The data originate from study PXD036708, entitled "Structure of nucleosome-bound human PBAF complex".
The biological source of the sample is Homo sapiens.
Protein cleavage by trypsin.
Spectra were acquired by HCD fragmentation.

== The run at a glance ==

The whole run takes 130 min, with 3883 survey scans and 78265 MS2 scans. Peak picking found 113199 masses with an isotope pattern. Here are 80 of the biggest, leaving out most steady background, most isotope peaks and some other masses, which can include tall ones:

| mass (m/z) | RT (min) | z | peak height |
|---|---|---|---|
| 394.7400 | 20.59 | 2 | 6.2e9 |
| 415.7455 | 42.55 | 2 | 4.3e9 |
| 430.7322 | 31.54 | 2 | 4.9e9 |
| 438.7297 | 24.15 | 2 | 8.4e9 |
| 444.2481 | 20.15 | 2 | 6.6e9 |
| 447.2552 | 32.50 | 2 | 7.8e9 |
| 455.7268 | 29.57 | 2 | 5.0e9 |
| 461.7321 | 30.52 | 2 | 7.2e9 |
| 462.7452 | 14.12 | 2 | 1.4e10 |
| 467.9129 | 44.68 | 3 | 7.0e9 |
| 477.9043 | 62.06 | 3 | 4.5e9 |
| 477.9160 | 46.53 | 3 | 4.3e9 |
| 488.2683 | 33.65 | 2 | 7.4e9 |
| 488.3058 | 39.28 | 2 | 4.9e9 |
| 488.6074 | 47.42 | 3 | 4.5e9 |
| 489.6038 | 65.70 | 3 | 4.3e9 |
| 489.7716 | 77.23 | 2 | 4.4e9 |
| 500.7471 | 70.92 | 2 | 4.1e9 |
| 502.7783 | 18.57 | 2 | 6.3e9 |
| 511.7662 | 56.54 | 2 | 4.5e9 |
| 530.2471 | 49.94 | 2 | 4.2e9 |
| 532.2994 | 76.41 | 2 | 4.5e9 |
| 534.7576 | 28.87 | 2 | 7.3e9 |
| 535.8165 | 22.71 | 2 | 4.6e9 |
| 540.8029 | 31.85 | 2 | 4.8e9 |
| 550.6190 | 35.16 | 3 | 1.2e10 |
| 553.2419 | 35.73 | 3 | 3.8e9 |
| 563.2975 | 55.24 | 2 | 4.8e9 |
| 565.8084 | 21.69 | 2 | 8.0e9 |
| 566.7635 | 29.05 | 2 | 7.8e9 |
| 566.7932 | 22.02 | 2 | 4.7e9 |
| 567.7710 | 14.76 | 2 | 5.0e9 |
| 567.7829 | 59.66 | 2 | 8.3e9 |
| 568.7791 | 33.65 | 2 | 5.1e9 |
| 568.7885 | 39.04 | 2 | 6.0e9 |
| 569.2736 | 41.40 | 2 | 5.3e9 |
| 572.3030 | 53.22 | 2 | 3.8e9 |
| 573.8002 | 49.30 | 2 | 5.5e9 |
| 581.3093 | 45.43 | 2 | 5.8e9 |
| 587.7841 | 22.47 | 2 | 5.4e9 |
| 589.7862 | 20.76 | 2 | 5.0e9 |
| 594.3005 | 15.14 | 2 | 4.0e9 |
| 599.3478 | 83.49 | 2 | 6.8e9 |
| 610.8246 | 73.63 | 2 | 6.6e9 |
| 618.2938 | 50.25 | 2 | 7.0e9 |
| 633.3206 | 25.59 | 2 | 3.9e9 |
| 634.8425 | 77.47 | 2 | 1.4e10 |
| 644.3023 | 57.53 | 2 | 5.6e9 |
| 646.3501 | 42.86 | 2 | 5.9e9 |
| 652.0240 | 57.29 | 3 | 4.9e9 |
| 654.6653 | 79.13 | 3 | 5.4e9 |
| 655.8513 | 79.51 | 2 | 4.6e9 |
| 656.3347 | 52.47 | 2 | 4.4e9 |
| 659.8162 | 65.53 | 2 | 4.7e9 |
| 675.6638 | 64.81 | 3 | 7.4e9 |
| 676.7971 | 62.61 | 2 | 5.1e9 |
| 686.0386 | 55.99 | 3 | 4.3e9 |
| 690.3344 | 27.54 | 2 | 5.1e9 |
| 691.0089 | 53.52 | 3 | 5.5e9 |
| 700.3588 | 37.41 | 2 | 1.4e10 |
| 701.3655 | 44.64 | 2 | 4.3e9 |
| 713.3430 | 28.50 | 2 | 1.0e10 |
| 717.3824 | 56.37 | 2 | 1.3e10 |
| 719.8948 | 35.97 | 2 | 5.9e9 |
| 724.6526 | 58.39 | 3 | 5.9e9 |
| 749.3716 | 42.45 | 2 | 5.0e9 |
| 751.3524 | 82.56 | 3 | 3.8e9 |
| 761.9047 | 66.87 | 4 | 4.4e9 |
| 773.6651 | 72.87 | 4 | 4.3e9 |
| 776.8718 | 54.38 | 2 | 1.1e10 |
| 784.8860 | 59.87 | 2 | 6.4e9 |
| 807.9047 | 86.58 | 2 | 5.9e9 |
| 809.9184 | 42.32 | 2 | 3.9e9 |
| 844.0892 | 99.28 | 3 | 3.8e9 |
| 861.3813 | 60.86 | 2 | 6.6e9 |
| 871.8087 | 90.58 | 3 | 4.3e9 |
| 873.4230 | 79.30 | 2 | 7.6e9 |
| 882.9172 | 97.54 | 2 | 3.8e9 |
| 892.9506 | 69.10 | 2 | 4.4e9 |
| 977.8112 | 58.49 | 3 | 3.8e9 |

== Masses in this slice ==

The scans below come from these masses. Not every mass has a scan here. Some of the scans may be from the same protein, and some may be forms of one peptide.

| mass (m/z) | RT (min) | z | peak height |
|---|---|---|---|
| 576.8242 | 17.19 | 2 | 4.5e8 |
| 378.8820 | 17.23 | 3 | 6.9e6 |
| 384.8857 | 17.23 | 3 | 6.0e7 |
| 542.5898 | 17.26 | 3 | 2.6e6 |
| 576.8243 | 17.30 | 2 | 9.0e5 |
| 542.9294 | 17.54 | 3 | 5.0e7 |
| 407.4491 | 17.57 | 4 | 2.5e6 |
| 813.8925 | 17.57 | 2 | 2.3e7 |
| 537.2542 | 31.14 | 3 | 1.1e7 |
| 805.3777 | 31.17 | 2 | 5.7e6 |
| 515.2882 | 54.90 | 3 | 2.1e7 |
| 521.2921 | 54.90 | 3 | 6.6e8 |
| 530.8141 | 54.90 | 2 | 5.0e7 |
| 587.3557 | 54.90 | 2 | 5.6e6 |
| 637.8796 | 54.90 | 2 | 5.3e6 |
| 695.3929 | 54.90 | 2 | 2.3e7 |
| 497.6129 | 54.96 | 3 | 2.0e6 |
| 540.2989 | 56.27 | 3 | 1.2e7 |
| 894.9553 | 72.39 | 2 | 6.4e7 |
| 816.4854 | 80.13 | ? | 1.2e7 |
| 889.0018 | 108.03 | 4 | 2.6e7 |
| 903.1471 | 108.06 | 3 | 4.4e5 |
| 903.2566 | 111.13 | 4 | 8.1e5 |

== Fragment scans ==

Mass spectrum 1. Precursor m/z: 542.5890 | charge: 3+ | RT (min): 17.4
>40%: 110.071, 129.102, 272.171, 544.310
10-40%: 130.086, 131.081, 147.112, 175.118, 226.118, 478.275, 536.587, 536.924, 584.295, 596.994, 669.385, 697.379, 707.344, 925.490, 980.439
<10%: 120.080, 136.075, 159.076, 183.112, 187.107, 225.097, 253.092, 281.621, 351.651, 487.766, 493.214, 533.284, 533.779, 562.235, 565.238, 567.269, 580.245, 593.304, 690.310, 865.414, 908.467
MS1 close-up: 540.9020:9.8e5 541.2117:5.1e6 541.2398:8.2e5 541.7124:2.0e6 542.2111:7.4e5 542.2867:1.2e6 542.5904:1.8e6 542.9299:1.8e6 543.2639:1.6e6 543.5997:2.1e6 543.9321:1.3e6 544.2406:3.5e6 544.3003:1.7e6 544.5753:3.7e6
Annotation: 147.112 -> y1, 131.081 -> y2++, 565.238 -> y5, 351.651 -> y6++, 129.102 -> y1-H2O, 130.086 -> y1-NH3, 536.587 -> precursor-H2O+++, 536.924 -> precursor-NH3+++, 110.071 -> immonium H
Peptide: (-17.03)-QM(+15.99)RPAILDHC(+57.02)SGNK - 85% or (-17.03)-QMRPAILDH(+15.99)C(+57.02)SGNK - 5%
These differ only in where the modification sits.
Protein: Actin-related protein 8 (ACTR8, Q9H981)

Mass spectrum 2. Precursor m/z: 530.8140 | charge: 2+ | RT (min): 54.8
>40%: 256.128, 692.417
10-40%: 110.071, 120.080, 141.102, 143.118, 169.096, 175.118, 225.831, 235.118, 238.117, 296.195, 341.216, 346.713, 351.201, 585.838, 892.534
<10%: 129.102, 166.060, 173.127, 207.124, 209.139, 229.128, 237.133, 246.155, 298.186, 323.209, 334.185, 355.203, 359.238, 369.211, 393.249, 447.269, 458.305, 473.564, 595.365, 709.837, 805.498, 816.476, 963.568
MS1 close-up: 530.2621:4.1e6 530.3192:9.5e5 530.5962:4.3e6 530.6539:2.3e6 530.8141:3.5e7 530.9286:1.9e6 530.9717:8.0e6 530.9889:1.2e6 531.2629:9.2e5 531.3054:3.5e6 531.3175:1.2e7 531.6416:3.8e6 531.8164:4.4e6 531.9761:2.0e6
Annotation: 175.118 -> y1, 246.155 -> y2, 359.238 -> y3, 458.305 -> y4, 595.365 -> y5, 298.186 -> y5++, 692.417 -> y6, 346.713 -> y6++, 805.498 -> y7, 892.534 -> y8, 963.568 -> y9, 169.096 -> b2, 256.128 -> b3, 369.211 -> b4, 229.128 -> y2-NH3, 238.117 -> b3-H2O, 351.201 -> b4-H2O, 141.102 -> a2, 341.216 -> a4, 207.124 -> internal PH-CO, 209.139 -> internal HV-CO, 235.118 -> internal PH, 237.133 -> internal HV, 334.185 -> internal PHV, 447.269 -> internal IPHV, 110.071 -> immonium H
Peptide: PASIPHVIAR - 99%
Protein: Actin-related protein 8 (ACTR8, Q9H981)

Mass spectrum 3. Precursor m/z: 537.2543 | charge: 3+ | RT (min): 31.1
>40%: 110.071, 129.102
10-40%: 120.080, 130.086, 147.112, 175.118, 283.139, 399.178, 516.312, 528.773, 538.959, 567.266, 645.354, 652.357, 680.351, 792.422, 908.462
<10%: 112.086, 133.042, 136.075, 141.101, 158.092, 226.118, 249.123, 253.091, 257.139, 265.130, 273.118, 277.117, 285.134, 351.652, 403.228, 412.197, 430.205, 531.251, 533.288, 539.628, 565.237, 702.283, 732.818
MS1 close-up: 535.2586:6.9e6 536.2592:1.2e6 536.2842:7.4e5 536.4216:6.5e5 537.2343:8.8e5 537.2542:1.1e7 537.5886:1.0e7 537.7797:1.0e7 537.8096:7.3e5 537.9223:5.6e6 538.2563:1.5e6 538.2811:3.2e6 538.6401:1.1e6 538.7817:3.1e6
Against scan 1, this peptide measures about 16.00 Da lighter. Recurring here: scan 1's y1, y5 and y6++.
Annotation: 147.112 -> y1, 565.237 -> y5, 351.652 -> y6++, 399.178 -> b3, 567.266 -> b5, 680.351 -> b6, 908.462 -> b8, 129.102 -> y1-H2O, 130.086 -> y1-NH3, 652.357 -> a6, 531.251 -> precursor-H2O+++, 110.071 -> immonium H, 112.086 -> immonium R-NH3, 133.042 -> immonium C(cam)
Peptide: (-17.03)-QMRPAILDHC(+57.02)SGNK - 90%
Protein: Actin-related protein 8 (ACTR8, Q9H981)

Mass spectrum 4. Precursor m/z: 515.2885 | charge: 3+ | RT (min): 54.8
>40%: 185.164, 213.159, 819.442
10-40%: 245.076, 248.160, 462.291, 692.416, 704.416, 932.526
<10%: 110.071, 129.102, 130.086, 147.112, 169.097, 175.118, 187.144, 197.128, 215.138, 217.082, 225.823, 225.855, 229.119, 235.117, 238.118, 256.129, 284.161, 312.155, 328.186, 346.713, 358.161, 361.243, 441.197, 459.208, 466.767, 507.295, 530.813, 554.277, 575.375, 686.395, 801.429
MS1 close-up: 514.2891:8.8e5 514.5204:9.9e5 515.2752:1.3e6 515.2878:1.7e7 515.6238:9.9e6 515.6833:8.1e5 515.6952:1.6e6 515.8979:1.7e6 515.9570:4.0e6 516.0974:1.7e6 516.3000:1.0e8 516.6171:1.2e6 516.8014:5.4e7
Annotation: nothing assigned
Peptide: unassigned

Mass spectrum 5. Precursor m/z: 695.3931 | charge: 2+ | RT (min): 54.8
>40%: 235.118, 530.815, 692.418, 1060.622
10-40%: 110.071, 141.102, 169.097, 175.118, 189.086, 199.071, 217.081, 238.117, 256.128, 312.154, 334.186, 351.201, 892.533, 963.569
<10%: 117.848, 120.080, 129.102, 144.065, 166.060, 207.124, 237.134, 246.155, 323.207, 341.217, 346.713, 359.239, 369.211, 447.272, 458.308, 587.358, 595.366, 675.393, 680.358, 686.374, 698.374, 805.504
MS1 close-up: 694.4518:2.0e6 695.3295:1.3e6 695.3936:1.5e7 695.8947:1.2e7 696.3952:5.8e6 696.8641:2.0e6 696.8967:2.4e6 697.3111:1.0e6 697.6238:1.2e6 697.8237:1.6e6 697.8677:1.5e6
Compared with scan 2, this peptide measures about 329.16 Da heavier. The two peak together, so the shorter may have broken off the longer in the ion source. The peaks in common include scan 2's y3, y4, y5, y6, y6++, y7, y8 and y9. Moved by the same mass: that scan's b4 to 698.374 (b7 here).
Annotation: 175.118 -> y1, 246.155 -> y2, 359.239 -> y3, 458.308 -> y4, 595.366 -> y5, 692.418 -> y6, 346.713 -> y6++, 805.504 -> y7, 892.533 -> y8, 963.569 -> y9, 1060.622 -> y10, 530.815 -> y10++, 587.358 -> y11++, 217.081 -> b2, 698.374 -> b7, 675.393 -> y6-NH3, 199.071 -> b2-H2O, 312.154 -> b3-H2O, 680.358 -> b7-H2O, 189.086 -> a2, 141.102 -> internal PA-CO, 169.097 -> internal PA, 207.124 -> internal PH-CO, 235.118 -> internal PH, 237.134 -> internal HV, 238.117 -> internal PAS-H2O, 256.128 -> internal PAS, 334.186 -> internal PHV, 369.211 -> internal LPAS, 447.272 -> internal IPHV, 110.071 -> immonium H
Peptide: DTLPASIPHVIAR - 99%
Protein: Actin-related protein 8 (ACTR8, Q9H981)

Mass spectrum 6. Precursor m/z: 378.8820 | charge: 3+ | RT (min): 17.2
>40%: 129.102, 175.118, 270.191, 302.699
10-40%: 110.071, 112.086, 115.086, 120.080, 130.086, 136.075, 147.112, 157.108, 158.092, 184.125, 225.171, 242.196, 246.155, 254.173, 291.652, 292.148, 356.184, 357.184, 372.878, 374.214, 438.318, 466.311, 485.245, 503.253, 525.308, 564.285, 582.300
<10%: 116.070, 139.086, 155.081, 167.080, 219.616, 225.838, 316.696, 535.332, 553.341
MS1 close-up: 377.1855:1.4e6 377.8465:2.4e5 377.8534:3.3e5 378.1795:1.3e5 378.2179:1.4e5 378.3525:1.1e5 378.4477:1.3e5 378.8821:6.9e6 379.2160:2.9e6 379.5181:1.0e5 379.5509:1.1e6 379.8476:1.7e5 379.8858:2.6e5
Annotation: 175.118 -> y1, 246.155 -> y2, 374.214 -> y3, 485.245 -> y4, 582.300 -> y5, 291.652 -> y5++, 270.191 -> b2, 184.125 -> b3++, 466.311 -> b4, 553.341 -> b5, 157.108 -> y1-H2O, 158.092 -> y1-NH3, 357.184 -> y3-NH3, 564.285 -> y5-H2O, 535.332 -> b5-H2O, 316.696 -> b6-H2O++, 242.196 -> a2, 438.318 -> a4, 372.878 -> precursor-H2O+++, 112.086 -> immonium R-NH3
Peptide: RIPVSPE(-18.01)QAR - 60%
Protein: Actin-related protein 8 (ACTR8, Q9H981), if the peptide is right

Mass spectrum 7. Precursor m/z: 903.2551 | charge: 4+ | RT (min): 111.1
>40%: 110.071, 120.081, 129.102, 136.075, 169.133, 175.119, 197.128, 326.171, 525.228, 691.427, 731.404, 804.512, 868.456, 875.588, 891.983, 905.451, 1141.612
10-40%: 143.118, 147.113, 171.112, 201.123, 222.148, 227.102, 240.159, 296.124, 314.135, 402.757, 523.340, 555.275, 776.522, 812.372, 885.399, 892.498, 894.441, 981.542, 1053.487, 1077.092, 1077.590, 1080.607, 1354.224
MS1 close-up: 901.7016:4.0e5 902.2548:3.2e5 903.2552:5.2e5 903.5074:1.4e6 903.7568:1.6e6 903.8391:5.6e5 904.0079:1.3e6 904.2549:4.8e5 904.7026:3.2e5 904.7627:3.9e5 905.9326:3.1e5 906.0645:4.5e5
Annotation: 175.119 -> y1, 731.404 -> y7, 868.456 -> y8, 981.542 -> y9, 1080.607 -> y10, 891.983 -> y16++, 1077.092 -> y19++, 1354.224 -> y24++, 523.340 -> b4, 691.427 -> b6, 804.512 -> b7, 402.757 -> b7++, 169.133 -> internal VP-CO, 197.128 -> internal VP, 201.123 -> internal SL, 227.102 -> internal PE, 296.124 -> internal PES-H2O, 314.135 -> internal PES, 326.171 -> internal VPE, 555.275 -> internal PESLQ, 110.071 -> immonium H, 120.081 -> immonium F, 1077.590 -> y19++ M+1
Peptide: (+57.02)-RPIVPALVPESLQEQIQSNFIIVIHPGSTTLR - 35%
Protein: Actin-related protein 8 (ACTR8, Q9H981), if the peptide is right

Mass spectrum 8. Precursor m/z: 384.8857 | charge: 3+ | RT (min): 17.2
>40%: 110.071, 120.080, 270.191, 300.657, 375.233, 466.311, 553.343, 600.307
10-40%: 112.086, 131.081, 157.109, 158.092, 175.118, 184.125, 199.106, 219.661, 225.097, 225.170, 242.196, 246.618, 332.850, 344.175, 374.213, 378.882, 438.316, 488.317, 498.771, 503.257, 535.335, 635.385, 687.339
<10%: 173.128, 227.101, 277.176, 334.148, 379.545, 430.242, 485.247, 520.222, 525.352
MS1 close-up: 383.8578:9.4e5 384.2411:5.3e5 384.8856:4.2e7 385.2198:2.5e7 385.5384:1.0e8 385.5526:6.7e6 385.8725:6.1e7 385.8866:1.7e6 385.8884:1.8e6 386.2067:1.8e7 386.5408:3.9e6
Annotation: 175.118 -> y1, 374.213 -> y3, 503.257 -> y4, 600.307 -> y5, 300.657 -> y5++, 687.339 -> y6, 344.175 -> y6++, 498.771 -> y9++, 332.850 -> y9+++, 270.191 -> b2, 184.125 -> b3++, 466.311 -> b4, 553.343 -> b5, 277.176 -> b5++, 157.109 -> y1-H2O, 158.092 -> y1-NH3, 485.247 -> y4-H2O, 535.335 -> b5-H2O, 242.196 -> a2, 438.316 -> a4, 525.352 -> a5, 378.882 -> precursor-H2O+++, 199.106 -> internal PE-CO, 227.101 -> internal PE, 112.086 -> immonium R-NH3
Peptide: RIPVSPEQAR - 99%
Protein: Actin-related protein 8 (ACTR8, Q9H981)

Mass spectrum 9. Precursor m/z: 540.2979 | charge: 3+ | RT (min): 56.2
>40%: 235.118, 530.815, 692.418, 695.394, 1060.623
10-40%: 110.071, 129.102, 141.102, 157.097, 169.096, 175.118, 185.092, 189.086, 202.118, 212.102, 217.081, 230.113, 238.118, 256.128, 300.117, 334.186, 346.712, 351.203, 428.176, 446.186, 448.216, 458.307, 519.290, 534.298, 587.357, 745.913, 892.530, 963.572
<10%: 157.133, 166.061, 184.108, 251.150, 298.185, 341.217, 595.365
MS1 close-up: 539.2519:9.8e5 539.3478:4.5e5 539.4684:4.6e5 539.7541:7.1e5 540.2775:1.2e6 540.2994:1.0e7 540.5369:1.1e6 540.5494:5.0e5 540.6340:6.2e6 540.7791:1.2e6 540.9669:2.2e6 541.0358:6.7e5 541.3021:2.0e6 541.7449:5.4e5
Compared with scan 5, the neutral mass is about 229.10 Da heavier. Shared peaks include that scan's y5, y6, y6++, y8, y9, y10, y10++ and y11++. Shifted by that mass: scan 5's b2 to 446.186 (b4 here).
Annotation: 175.118 -> y1, 458.307 -> y4, 595.365 -> y5, 298.185 -> y5++, 692.418 -> y6, 346.712 -> y6++, 892.530 -> y8, 963.572 -> y9, 1060.623 -> y10, 530.815 -> y10++, 587.357 -> y11++, 695.394 -> y13++, 745.913 -> y14++, 230.113 -> b2, 446.186 -> b4, 212.102 -> b2-H2O, 428.176 -> b4-H2O, 202.118 -> a2, 534.298 -> precursor-H2O+++, 141.102 -> internal PA-CO, 169.096 -> internal PA, 189.086 -> internal TD-CO, 217.081 -> internal TD, 235.118 -> internal PH, 238.118 -> internal PAS-H2O, 256.128 -> internal PAS, 334.186 -> internal PHV, 110.071 -> immonium H
Peptide: (+57.02)-ATDTLPASIPHVIAR - 80%
Protein: Actin-related protein 8 (ACTR8, Q9H981), if the peptide is right

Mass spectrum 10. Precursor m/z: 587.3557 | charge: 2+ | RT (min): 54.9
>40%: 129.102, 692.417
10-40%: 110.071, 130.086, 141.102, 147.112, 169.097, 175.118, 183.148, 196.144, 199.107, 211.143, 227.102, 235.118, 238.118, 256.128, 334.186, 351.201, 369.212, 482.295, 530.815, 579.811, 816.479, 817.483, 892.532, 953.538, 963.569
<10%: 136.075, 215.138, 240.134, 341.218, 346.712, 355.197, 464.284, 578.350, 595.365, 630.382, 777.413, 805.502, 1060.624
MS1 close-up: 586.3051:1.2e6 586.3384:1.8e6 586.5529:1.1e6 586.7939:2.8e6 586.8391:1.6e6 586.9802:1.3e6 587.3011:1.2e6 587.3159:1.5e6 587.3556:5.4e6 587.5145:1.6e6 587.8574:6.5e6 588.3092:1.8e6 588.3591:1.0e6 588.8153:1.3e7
Compared with scan 2, this peptide measures about 113.08 Da heavier. The two peak together, so the shorter may have broken off the longer in the ion source. Shared peaks include that scan's y1, y5, y6, y6++, y7, y8 and y9. Moved by the same mass: that scan's b3 to 369.212 (b4 here), b4 to 482.295 (b5 here).
Annotation: 175.118 -> y1, 595.365 -> y5, 692.417 -> y6, 346.712 -> y6++, 805.502 -> y7, 892.532 -> y8, 963.569 -> y9, 1060.624 -> y10, 530.815 -> y10++, 211.143 -> b2, 369.212 -> b4, 482.295 -> b5, 351.201 -> b4-H2O, 464.284 -> b5-H2O, 183.148 -> a2, 341.218 -> a4, 578.350 -> precursor-H2O++, 141.102 -> internal PA-CO, 169.097 -> internal PA, 235.118 -> internal PH, 238.118 -> internal PAS-H2O, 256.128 -> internal PAS, 334.186 -> internal PHV, 110.071 -> immonium H
Peptide: LPASIPHVIAR - 99%
Protein: Actin-related protein 8 (ACTR8, Q9H981)

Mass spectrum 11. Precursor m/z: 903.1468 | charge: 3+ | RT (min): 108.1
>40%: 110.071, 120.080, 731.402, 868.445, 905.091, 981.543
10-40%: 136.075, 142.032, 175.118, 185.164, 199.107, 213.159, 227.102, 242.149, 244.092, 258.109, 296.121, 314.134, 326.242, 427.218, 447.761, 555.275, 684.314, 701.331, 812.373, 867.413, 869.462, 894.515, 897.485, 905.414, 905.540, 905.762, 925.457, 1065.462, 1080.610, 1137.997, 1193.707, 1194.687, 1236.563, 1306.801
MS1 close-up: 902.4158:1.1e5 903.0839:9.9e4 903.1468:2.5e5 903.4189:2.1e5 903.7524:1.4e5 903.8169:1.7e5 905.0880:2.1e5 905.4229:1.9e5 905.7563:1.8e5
Annotation: 175.118 -> y1, 731.402 -> y7, 981.543 -> y9, 1080.610 -> y10, 1193.707 -> y11, 227.102 -> b2, 314.134 -> b3, 427.218 -> b4, 555.275 -> b5, 684.314 -> b6, 812.373 -> b7, 925.457 -> b8, 296.121 -> b3-H2O, 199.107 -> a2, 897.485 -> precursor-NH3+++, 185.164 -> internal IV-CO, 213.159 -> internal IV, 242.149 -> internal LQ, 258.109 -> internal QE, 326.242 -> internal IIV, 110.071 -> immonium H, 120.080 -> immonium F
Peptide: PESLQEQIQSNFIIVIHPGSTTLR - 99%
Protein: Actin-related protein 8 (ACTR8, Q9H981)

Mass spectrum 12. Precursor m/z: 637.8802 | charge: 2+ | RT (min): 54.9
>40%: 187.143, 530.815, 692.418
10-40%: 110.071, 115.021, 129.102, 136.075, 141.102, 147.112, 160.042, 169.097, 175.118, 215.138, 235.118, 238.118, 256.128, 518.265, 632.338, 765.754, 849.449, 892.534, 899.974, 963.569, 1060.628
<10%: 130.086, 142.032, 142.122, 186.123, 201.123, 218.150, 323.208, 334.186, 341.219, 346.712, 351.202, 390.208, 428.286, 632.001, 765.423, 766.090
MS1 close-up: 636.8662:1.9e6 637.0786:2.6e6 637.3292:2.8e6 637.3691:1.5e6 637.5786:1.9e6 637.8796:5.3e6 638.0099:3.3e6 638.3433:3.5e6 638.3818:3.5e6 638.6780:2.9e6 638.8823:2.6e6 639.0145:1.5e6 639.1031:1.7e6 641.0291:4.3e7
Against scan 10, the neutral mass is about 101.05 Da heavier. The two peak together, so the shorter may have broken off the longer in the ion source. The peaks in common include that scan's y1, y6, y6++, y8, y9, y10 and y10++.
Annotation: 175.118 -> y1, 692.418 -> y6, 346.712 -> y6++, 892.534 -> y8, 963.569 -> y9, 1060.628 -> y10, 530.815 -> y10++, 215.138 -> b2, 187.143 -> a2, 141.102 -> internal PA-CO, 169.097 -> internal PA, 201.123 -> internal SI, 235.118 -> internal PH, 238.118 -> internal PAS-H2O, 256.128 -> internal PAS, 334.186 -> internal PHV, 110.071 -> immonium H
Peptide: TLPASIPHVIAR - 85%
Protein: Actin-related protein 8 (ACTR8, Q9H981)

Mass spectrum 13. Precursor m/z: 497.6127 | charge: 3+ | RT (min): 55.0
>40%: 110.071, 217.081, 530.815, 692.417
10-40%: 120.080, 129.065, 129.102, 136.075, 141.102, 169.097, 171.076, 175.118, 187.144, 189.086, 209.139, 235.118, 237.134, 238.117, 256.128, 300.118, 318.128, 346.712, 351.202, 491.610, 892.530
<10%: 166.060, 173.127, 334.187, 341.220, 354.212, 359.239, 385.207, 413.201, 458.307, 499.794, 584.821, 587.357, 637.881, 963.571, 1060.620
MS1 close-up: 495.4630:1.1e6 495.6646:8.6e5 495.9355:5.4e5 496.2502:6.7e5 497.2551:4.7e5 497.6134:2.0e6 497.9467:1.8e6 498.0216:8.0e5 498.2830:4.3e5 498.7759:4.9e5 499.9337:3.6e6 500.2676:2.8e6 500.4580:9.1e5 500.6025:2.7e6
Relative to scan 5, this peptide measures about 101.04 Da heavier. The peaks in common include that scan's y4, y6, y6++, y8, y9, y10, y10++ and y11++. Shifted by that mass: scan 5's b2 to 318.128 (b3 here).
Annotation: 175.118 -> y1, 359.239 -> y3, 458.307 -> y4, 692.417 -> y6, 346.712 -> y6++, 892.530 -> y8, 963.571 -> y9, 1060.620 -> y10, 530.815 -> y10++, 587.357 -> y11++, 637.881 -> y12++, 217.081 -> b2, 318.128 -> b3, 300.118 -> b3-H2O, 413.201 -> b4-H2O, 189.086 -> a2, 491.610 -> precursor-H2O+++, 141.102 -> internal PA-CO, 169.097 -> internal PA, 209.139 -> internal HV-CO, 235.118 -> internal PH, 237.134 -> internal HV, 238.117 -> internal PAS-H2O, 256.128 -> internal PAS, 334.187 -> internal PHV, 110.071 -> immonium H
Peptide: TDTLPASIPHVIAR - 99%
Protein: Actin-related protein 8 (ACTR8, Q9H981)

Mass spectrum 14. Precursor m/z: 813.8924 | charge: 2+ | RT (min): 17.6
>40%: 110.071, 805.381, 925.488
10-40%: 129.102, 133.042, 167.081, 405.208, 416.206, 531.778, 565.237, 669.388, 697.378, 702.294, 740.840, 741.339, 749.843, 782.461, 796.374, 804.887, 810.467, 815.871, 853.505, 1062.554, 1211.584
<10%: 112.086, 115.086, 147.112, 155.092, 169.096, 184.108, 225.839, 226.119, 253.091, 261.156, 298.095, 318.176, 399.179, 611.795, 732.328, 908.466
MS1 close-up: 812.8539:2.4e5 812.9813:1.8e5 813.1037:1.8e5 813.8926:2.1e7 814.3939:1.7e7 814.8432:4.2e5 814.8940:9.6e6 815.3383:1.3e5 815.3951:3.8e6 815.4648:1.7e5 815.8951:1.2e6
Against scan 3, the neutral mass is about 17.03 Da heavier. Recurring here: that scan's y1 and y5. Shifted by that mass: scan 3's b3 to 416.206, b6 to 697.378, b8 to 925.488.
Annotation: 147.112 -> y1, 261.156 -> y2, 318.176 -> y3, 405.208 -> y4, 565.237 -> y5, 702.294 -> y6, 1211.584 -> y11, 416.206 -> b3, 697.378 -> b6, 810.467 -> b7, 925.488 -> b8, 1062.554 -> b9, 531.778 -> b9++, 611.795 -> b10++, 740.840 -> b13++, 129.102 -> y1-H2O, 399.179 -> b3-NH3, 908.466 -> b8-NH3, 732.328 -> b13-NH3++, 669.388 -> a6, 804.887 -> precursor-H2O++, 805.381 -> precursor-NH3++, 169.096 -> internal PA, 253.091 -> internal DH, 298.095 -> internal HC(+57.02), 110.071 -> immonium H, 112.086 -> immonium R-NH3, 133.042 -> immonium C(cam), 741.339 -> b13++ M+1
Peptide: QMRPAILDHC(+57.02)SGNK - 99%
Protein: Actin-related protein 8 (ACTR8, Q9H981)

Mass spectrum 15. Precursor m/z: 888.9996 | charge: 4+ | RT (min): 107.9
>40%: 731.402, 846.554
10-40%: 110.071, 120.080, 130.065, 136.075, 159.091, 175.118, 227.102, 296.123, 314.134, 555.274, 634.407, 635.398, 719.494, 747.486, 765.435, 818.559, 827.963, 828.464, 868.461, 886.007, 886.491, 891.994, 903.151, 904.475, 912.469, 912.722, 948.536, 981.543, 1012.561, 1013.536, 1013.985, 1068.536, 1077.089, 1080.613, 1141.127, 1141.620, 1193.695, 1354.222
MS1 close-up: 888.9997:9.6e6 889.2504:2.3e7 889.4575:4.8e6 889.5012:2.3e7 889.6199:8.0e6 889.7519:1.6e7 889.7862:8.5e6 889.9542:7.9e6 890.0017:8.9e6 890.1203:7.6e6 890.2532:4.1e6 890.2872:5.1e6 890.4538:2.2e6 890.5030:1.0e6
Against scan 11, this peptide measures about 845.55 Da heavier. The two peak together, so the shorter may have broken off the longer in the ion source. The peaks in common include that scan's y1, y7, y9, y10 and y11.
Annotation: 175.118 -> y1, 731.402 -> y7, 868.461 -> y8, 981.543 -> y9, 1080.613 -> y10, 1193.695 -> y11, 827.963 -> y15++, 891.994 -> y16++, 948.536 -> y17++, 1012.561 -> y18++, 1077.089 -> y19++, 1354.222 -> y24++, 903.151 -> y24+++, 634.407 -> b6, 747.486 -> b7, 846.554 -> b8, 765.435 -> b14++, 886.007 -> b16++, 719.494 -> a7, 818.559 -> a8, 227.102 -> internal PE, 296.123 -> internal PES-H2O, 314.134 -> internal PES, 555.274 -> internal PESLQ, 110.071 -> immonium H, 120.080 -> immonium F, 828.464 -> y15++ M+1
Peptide: RPIVPALVPESLQEQIQSNFIIVIHPGSTTLR - 90%
Protein: Actin-related protein 8 (ACTR8, Q9H981)

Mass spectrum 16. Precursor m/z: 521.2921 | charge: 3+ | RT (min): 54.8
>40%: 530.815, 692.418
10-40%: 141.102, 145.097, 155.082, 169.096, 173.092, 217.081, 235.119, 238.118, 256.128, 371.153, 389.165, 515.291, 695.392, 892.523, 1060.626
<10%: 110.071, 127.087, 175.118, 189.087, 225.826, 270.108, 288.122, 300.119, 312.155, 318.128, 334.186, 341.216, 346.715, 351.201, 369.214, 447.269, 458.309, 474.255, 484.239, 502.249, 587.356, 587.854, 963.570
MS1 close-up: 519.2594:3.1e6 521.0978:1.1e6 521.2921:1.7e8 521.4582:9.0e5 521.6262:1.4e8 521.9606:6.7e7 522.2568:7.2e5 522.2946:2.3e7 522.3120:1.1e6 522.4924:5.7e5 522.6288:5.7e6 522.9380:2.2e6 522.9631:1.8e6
Relative to scan 13, this peptide measures about 71.04 Da heavier. Shared peaks include that scan's y1, y4, y6, y6++, y9, y10, y10++ and y11++. Moved by the same mass: scan 13's b2 to 288.122 (b3 here), b3 to 389.165 (b4 here).
Annotation: 175.118 -> y1, 458.309 -> y4, 692.418 -> y6, 346.715 -> y6++, 963.570 -> y9, 1060.626 -> y10, 530.815 -> y10++, 587.356 -> y11++, 695.392 -> y13++, 173.092 -> b2, 288.122 -> b3, 389.165 -> b4, 502.249 -> b5, 155.082 -> b2-H2O, 270.108 -> b3-H2O, 371.153 -> b4-H2O, 484.239 -> b5-H2O, 145.097 -> a2, 474.255 -> a5, 515.291 -> precursor-H2O+++, 141.102 -> internal PA-CO, 169.096 -> internal PA, 189.087 -> internal TD-CO, 217.081 -> internal TD, 235.119 -> internal PH, 238.118 -> internal PAS-H2O, 256.128 -> internal PAS, 300.119 -> internal TDT-H2O, 318.128 -> internal TDT, 334.186 -> internal PHV, 369.214 -> internal LPAS, 447.269 -> internal IPHV, 110.071 -> immonium H, 587.854 -> y11++ M+1
Peptide: ATDTLPASIPHVIAR - 99%
Protein: Actin-related protein 8 (ACTR8, Q9H981)

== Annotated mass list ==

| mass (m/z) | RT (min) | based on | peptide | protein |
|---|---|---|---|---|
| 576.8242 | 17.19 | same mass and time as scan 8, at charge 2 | RIPVSPEQAR | ACTR8 |
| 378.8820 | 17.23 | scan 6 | RIPVSPE(-18.01)QAR (uncertain) | ACTR8, if the peptide is right |
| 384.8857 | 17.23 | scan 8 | RIPVSPEQAR | ACTR8 |
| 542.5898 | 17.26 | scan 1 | (-17.03)-QM(+15.99)RPAILDHC(+57.02)SGNK (site uncertain) | ACTR8 |
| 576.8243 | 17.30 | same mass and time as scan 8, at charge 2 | RIPVSPEQAR | ACTR8 |
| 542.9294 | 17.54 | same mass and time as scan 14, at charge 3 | QMRPAILDHC(+57.02)SGNK | ACTR8 |
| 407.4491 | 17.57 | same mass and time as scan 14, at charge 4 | QMRPAILDHC(+57.02)SGNK | ACTR8 |
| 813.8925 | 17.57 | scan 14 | QMRPAILDHC(+57.02)SGNK | ACTR8 |
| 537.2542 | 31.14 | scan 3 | (-17.03)-QMRPAILDHC(+57.02)SGNK | ACTR8 |
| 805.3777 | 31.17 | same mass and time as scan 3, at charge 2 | (-17.03)-QMRPAILDHC(+57.02)SGNK | ACTR8 |
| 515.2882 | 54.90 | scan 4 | unknown | - |
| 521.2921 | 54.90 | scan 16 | ATDTLPASIPHVIAR | ACTR8 |
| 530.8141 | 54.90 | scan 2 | PASIPHVIAR | ACTR8 |
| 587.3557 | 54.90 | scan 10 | LPASIPHVIAR | ACTR8 |
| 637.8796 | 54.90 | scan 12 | TLPASIPHVIAR | ACTR8 |
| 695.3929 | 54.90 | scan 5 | DTLPASIPHVIAR | ACTR8 |
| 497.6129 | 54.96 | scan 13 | TDTLPASIPHVIAR | ACTR8 |
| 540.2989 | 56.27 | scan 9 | (+57.02)-ATDTLPASIPHVIAR (uncertain) | ACTR8, if the peptide is right |
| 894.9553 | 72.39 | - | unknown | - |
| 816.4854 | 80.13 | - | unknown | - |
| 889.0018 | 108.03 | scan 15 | RPIVPALVPESLQEQIQSNFIIVIHPGSTTLR | ACTR8 |
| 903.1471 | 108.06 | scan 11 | PESLQEQIQSNFIIVIHPGSTTLR | ACTR8 |
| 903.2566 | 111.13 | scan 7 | (+57.02)-RPIVPALVPESLQEQIQSNFIIVIHPGSTTLR (only a guess) | ACTR8, if the peptide is right |

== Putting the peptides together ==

- Scans 1, 2, 3, 5, 8, 10, 11, 12, 13, 14, 15 and 16: 10 peptides of Actin-related protein 8 (ACTR8, Q9H981). These scans cover residues 28-59, 63-77, 128-137 and 142-155 of its 624 residues. Scans 6, 7 and 9 may belong here too.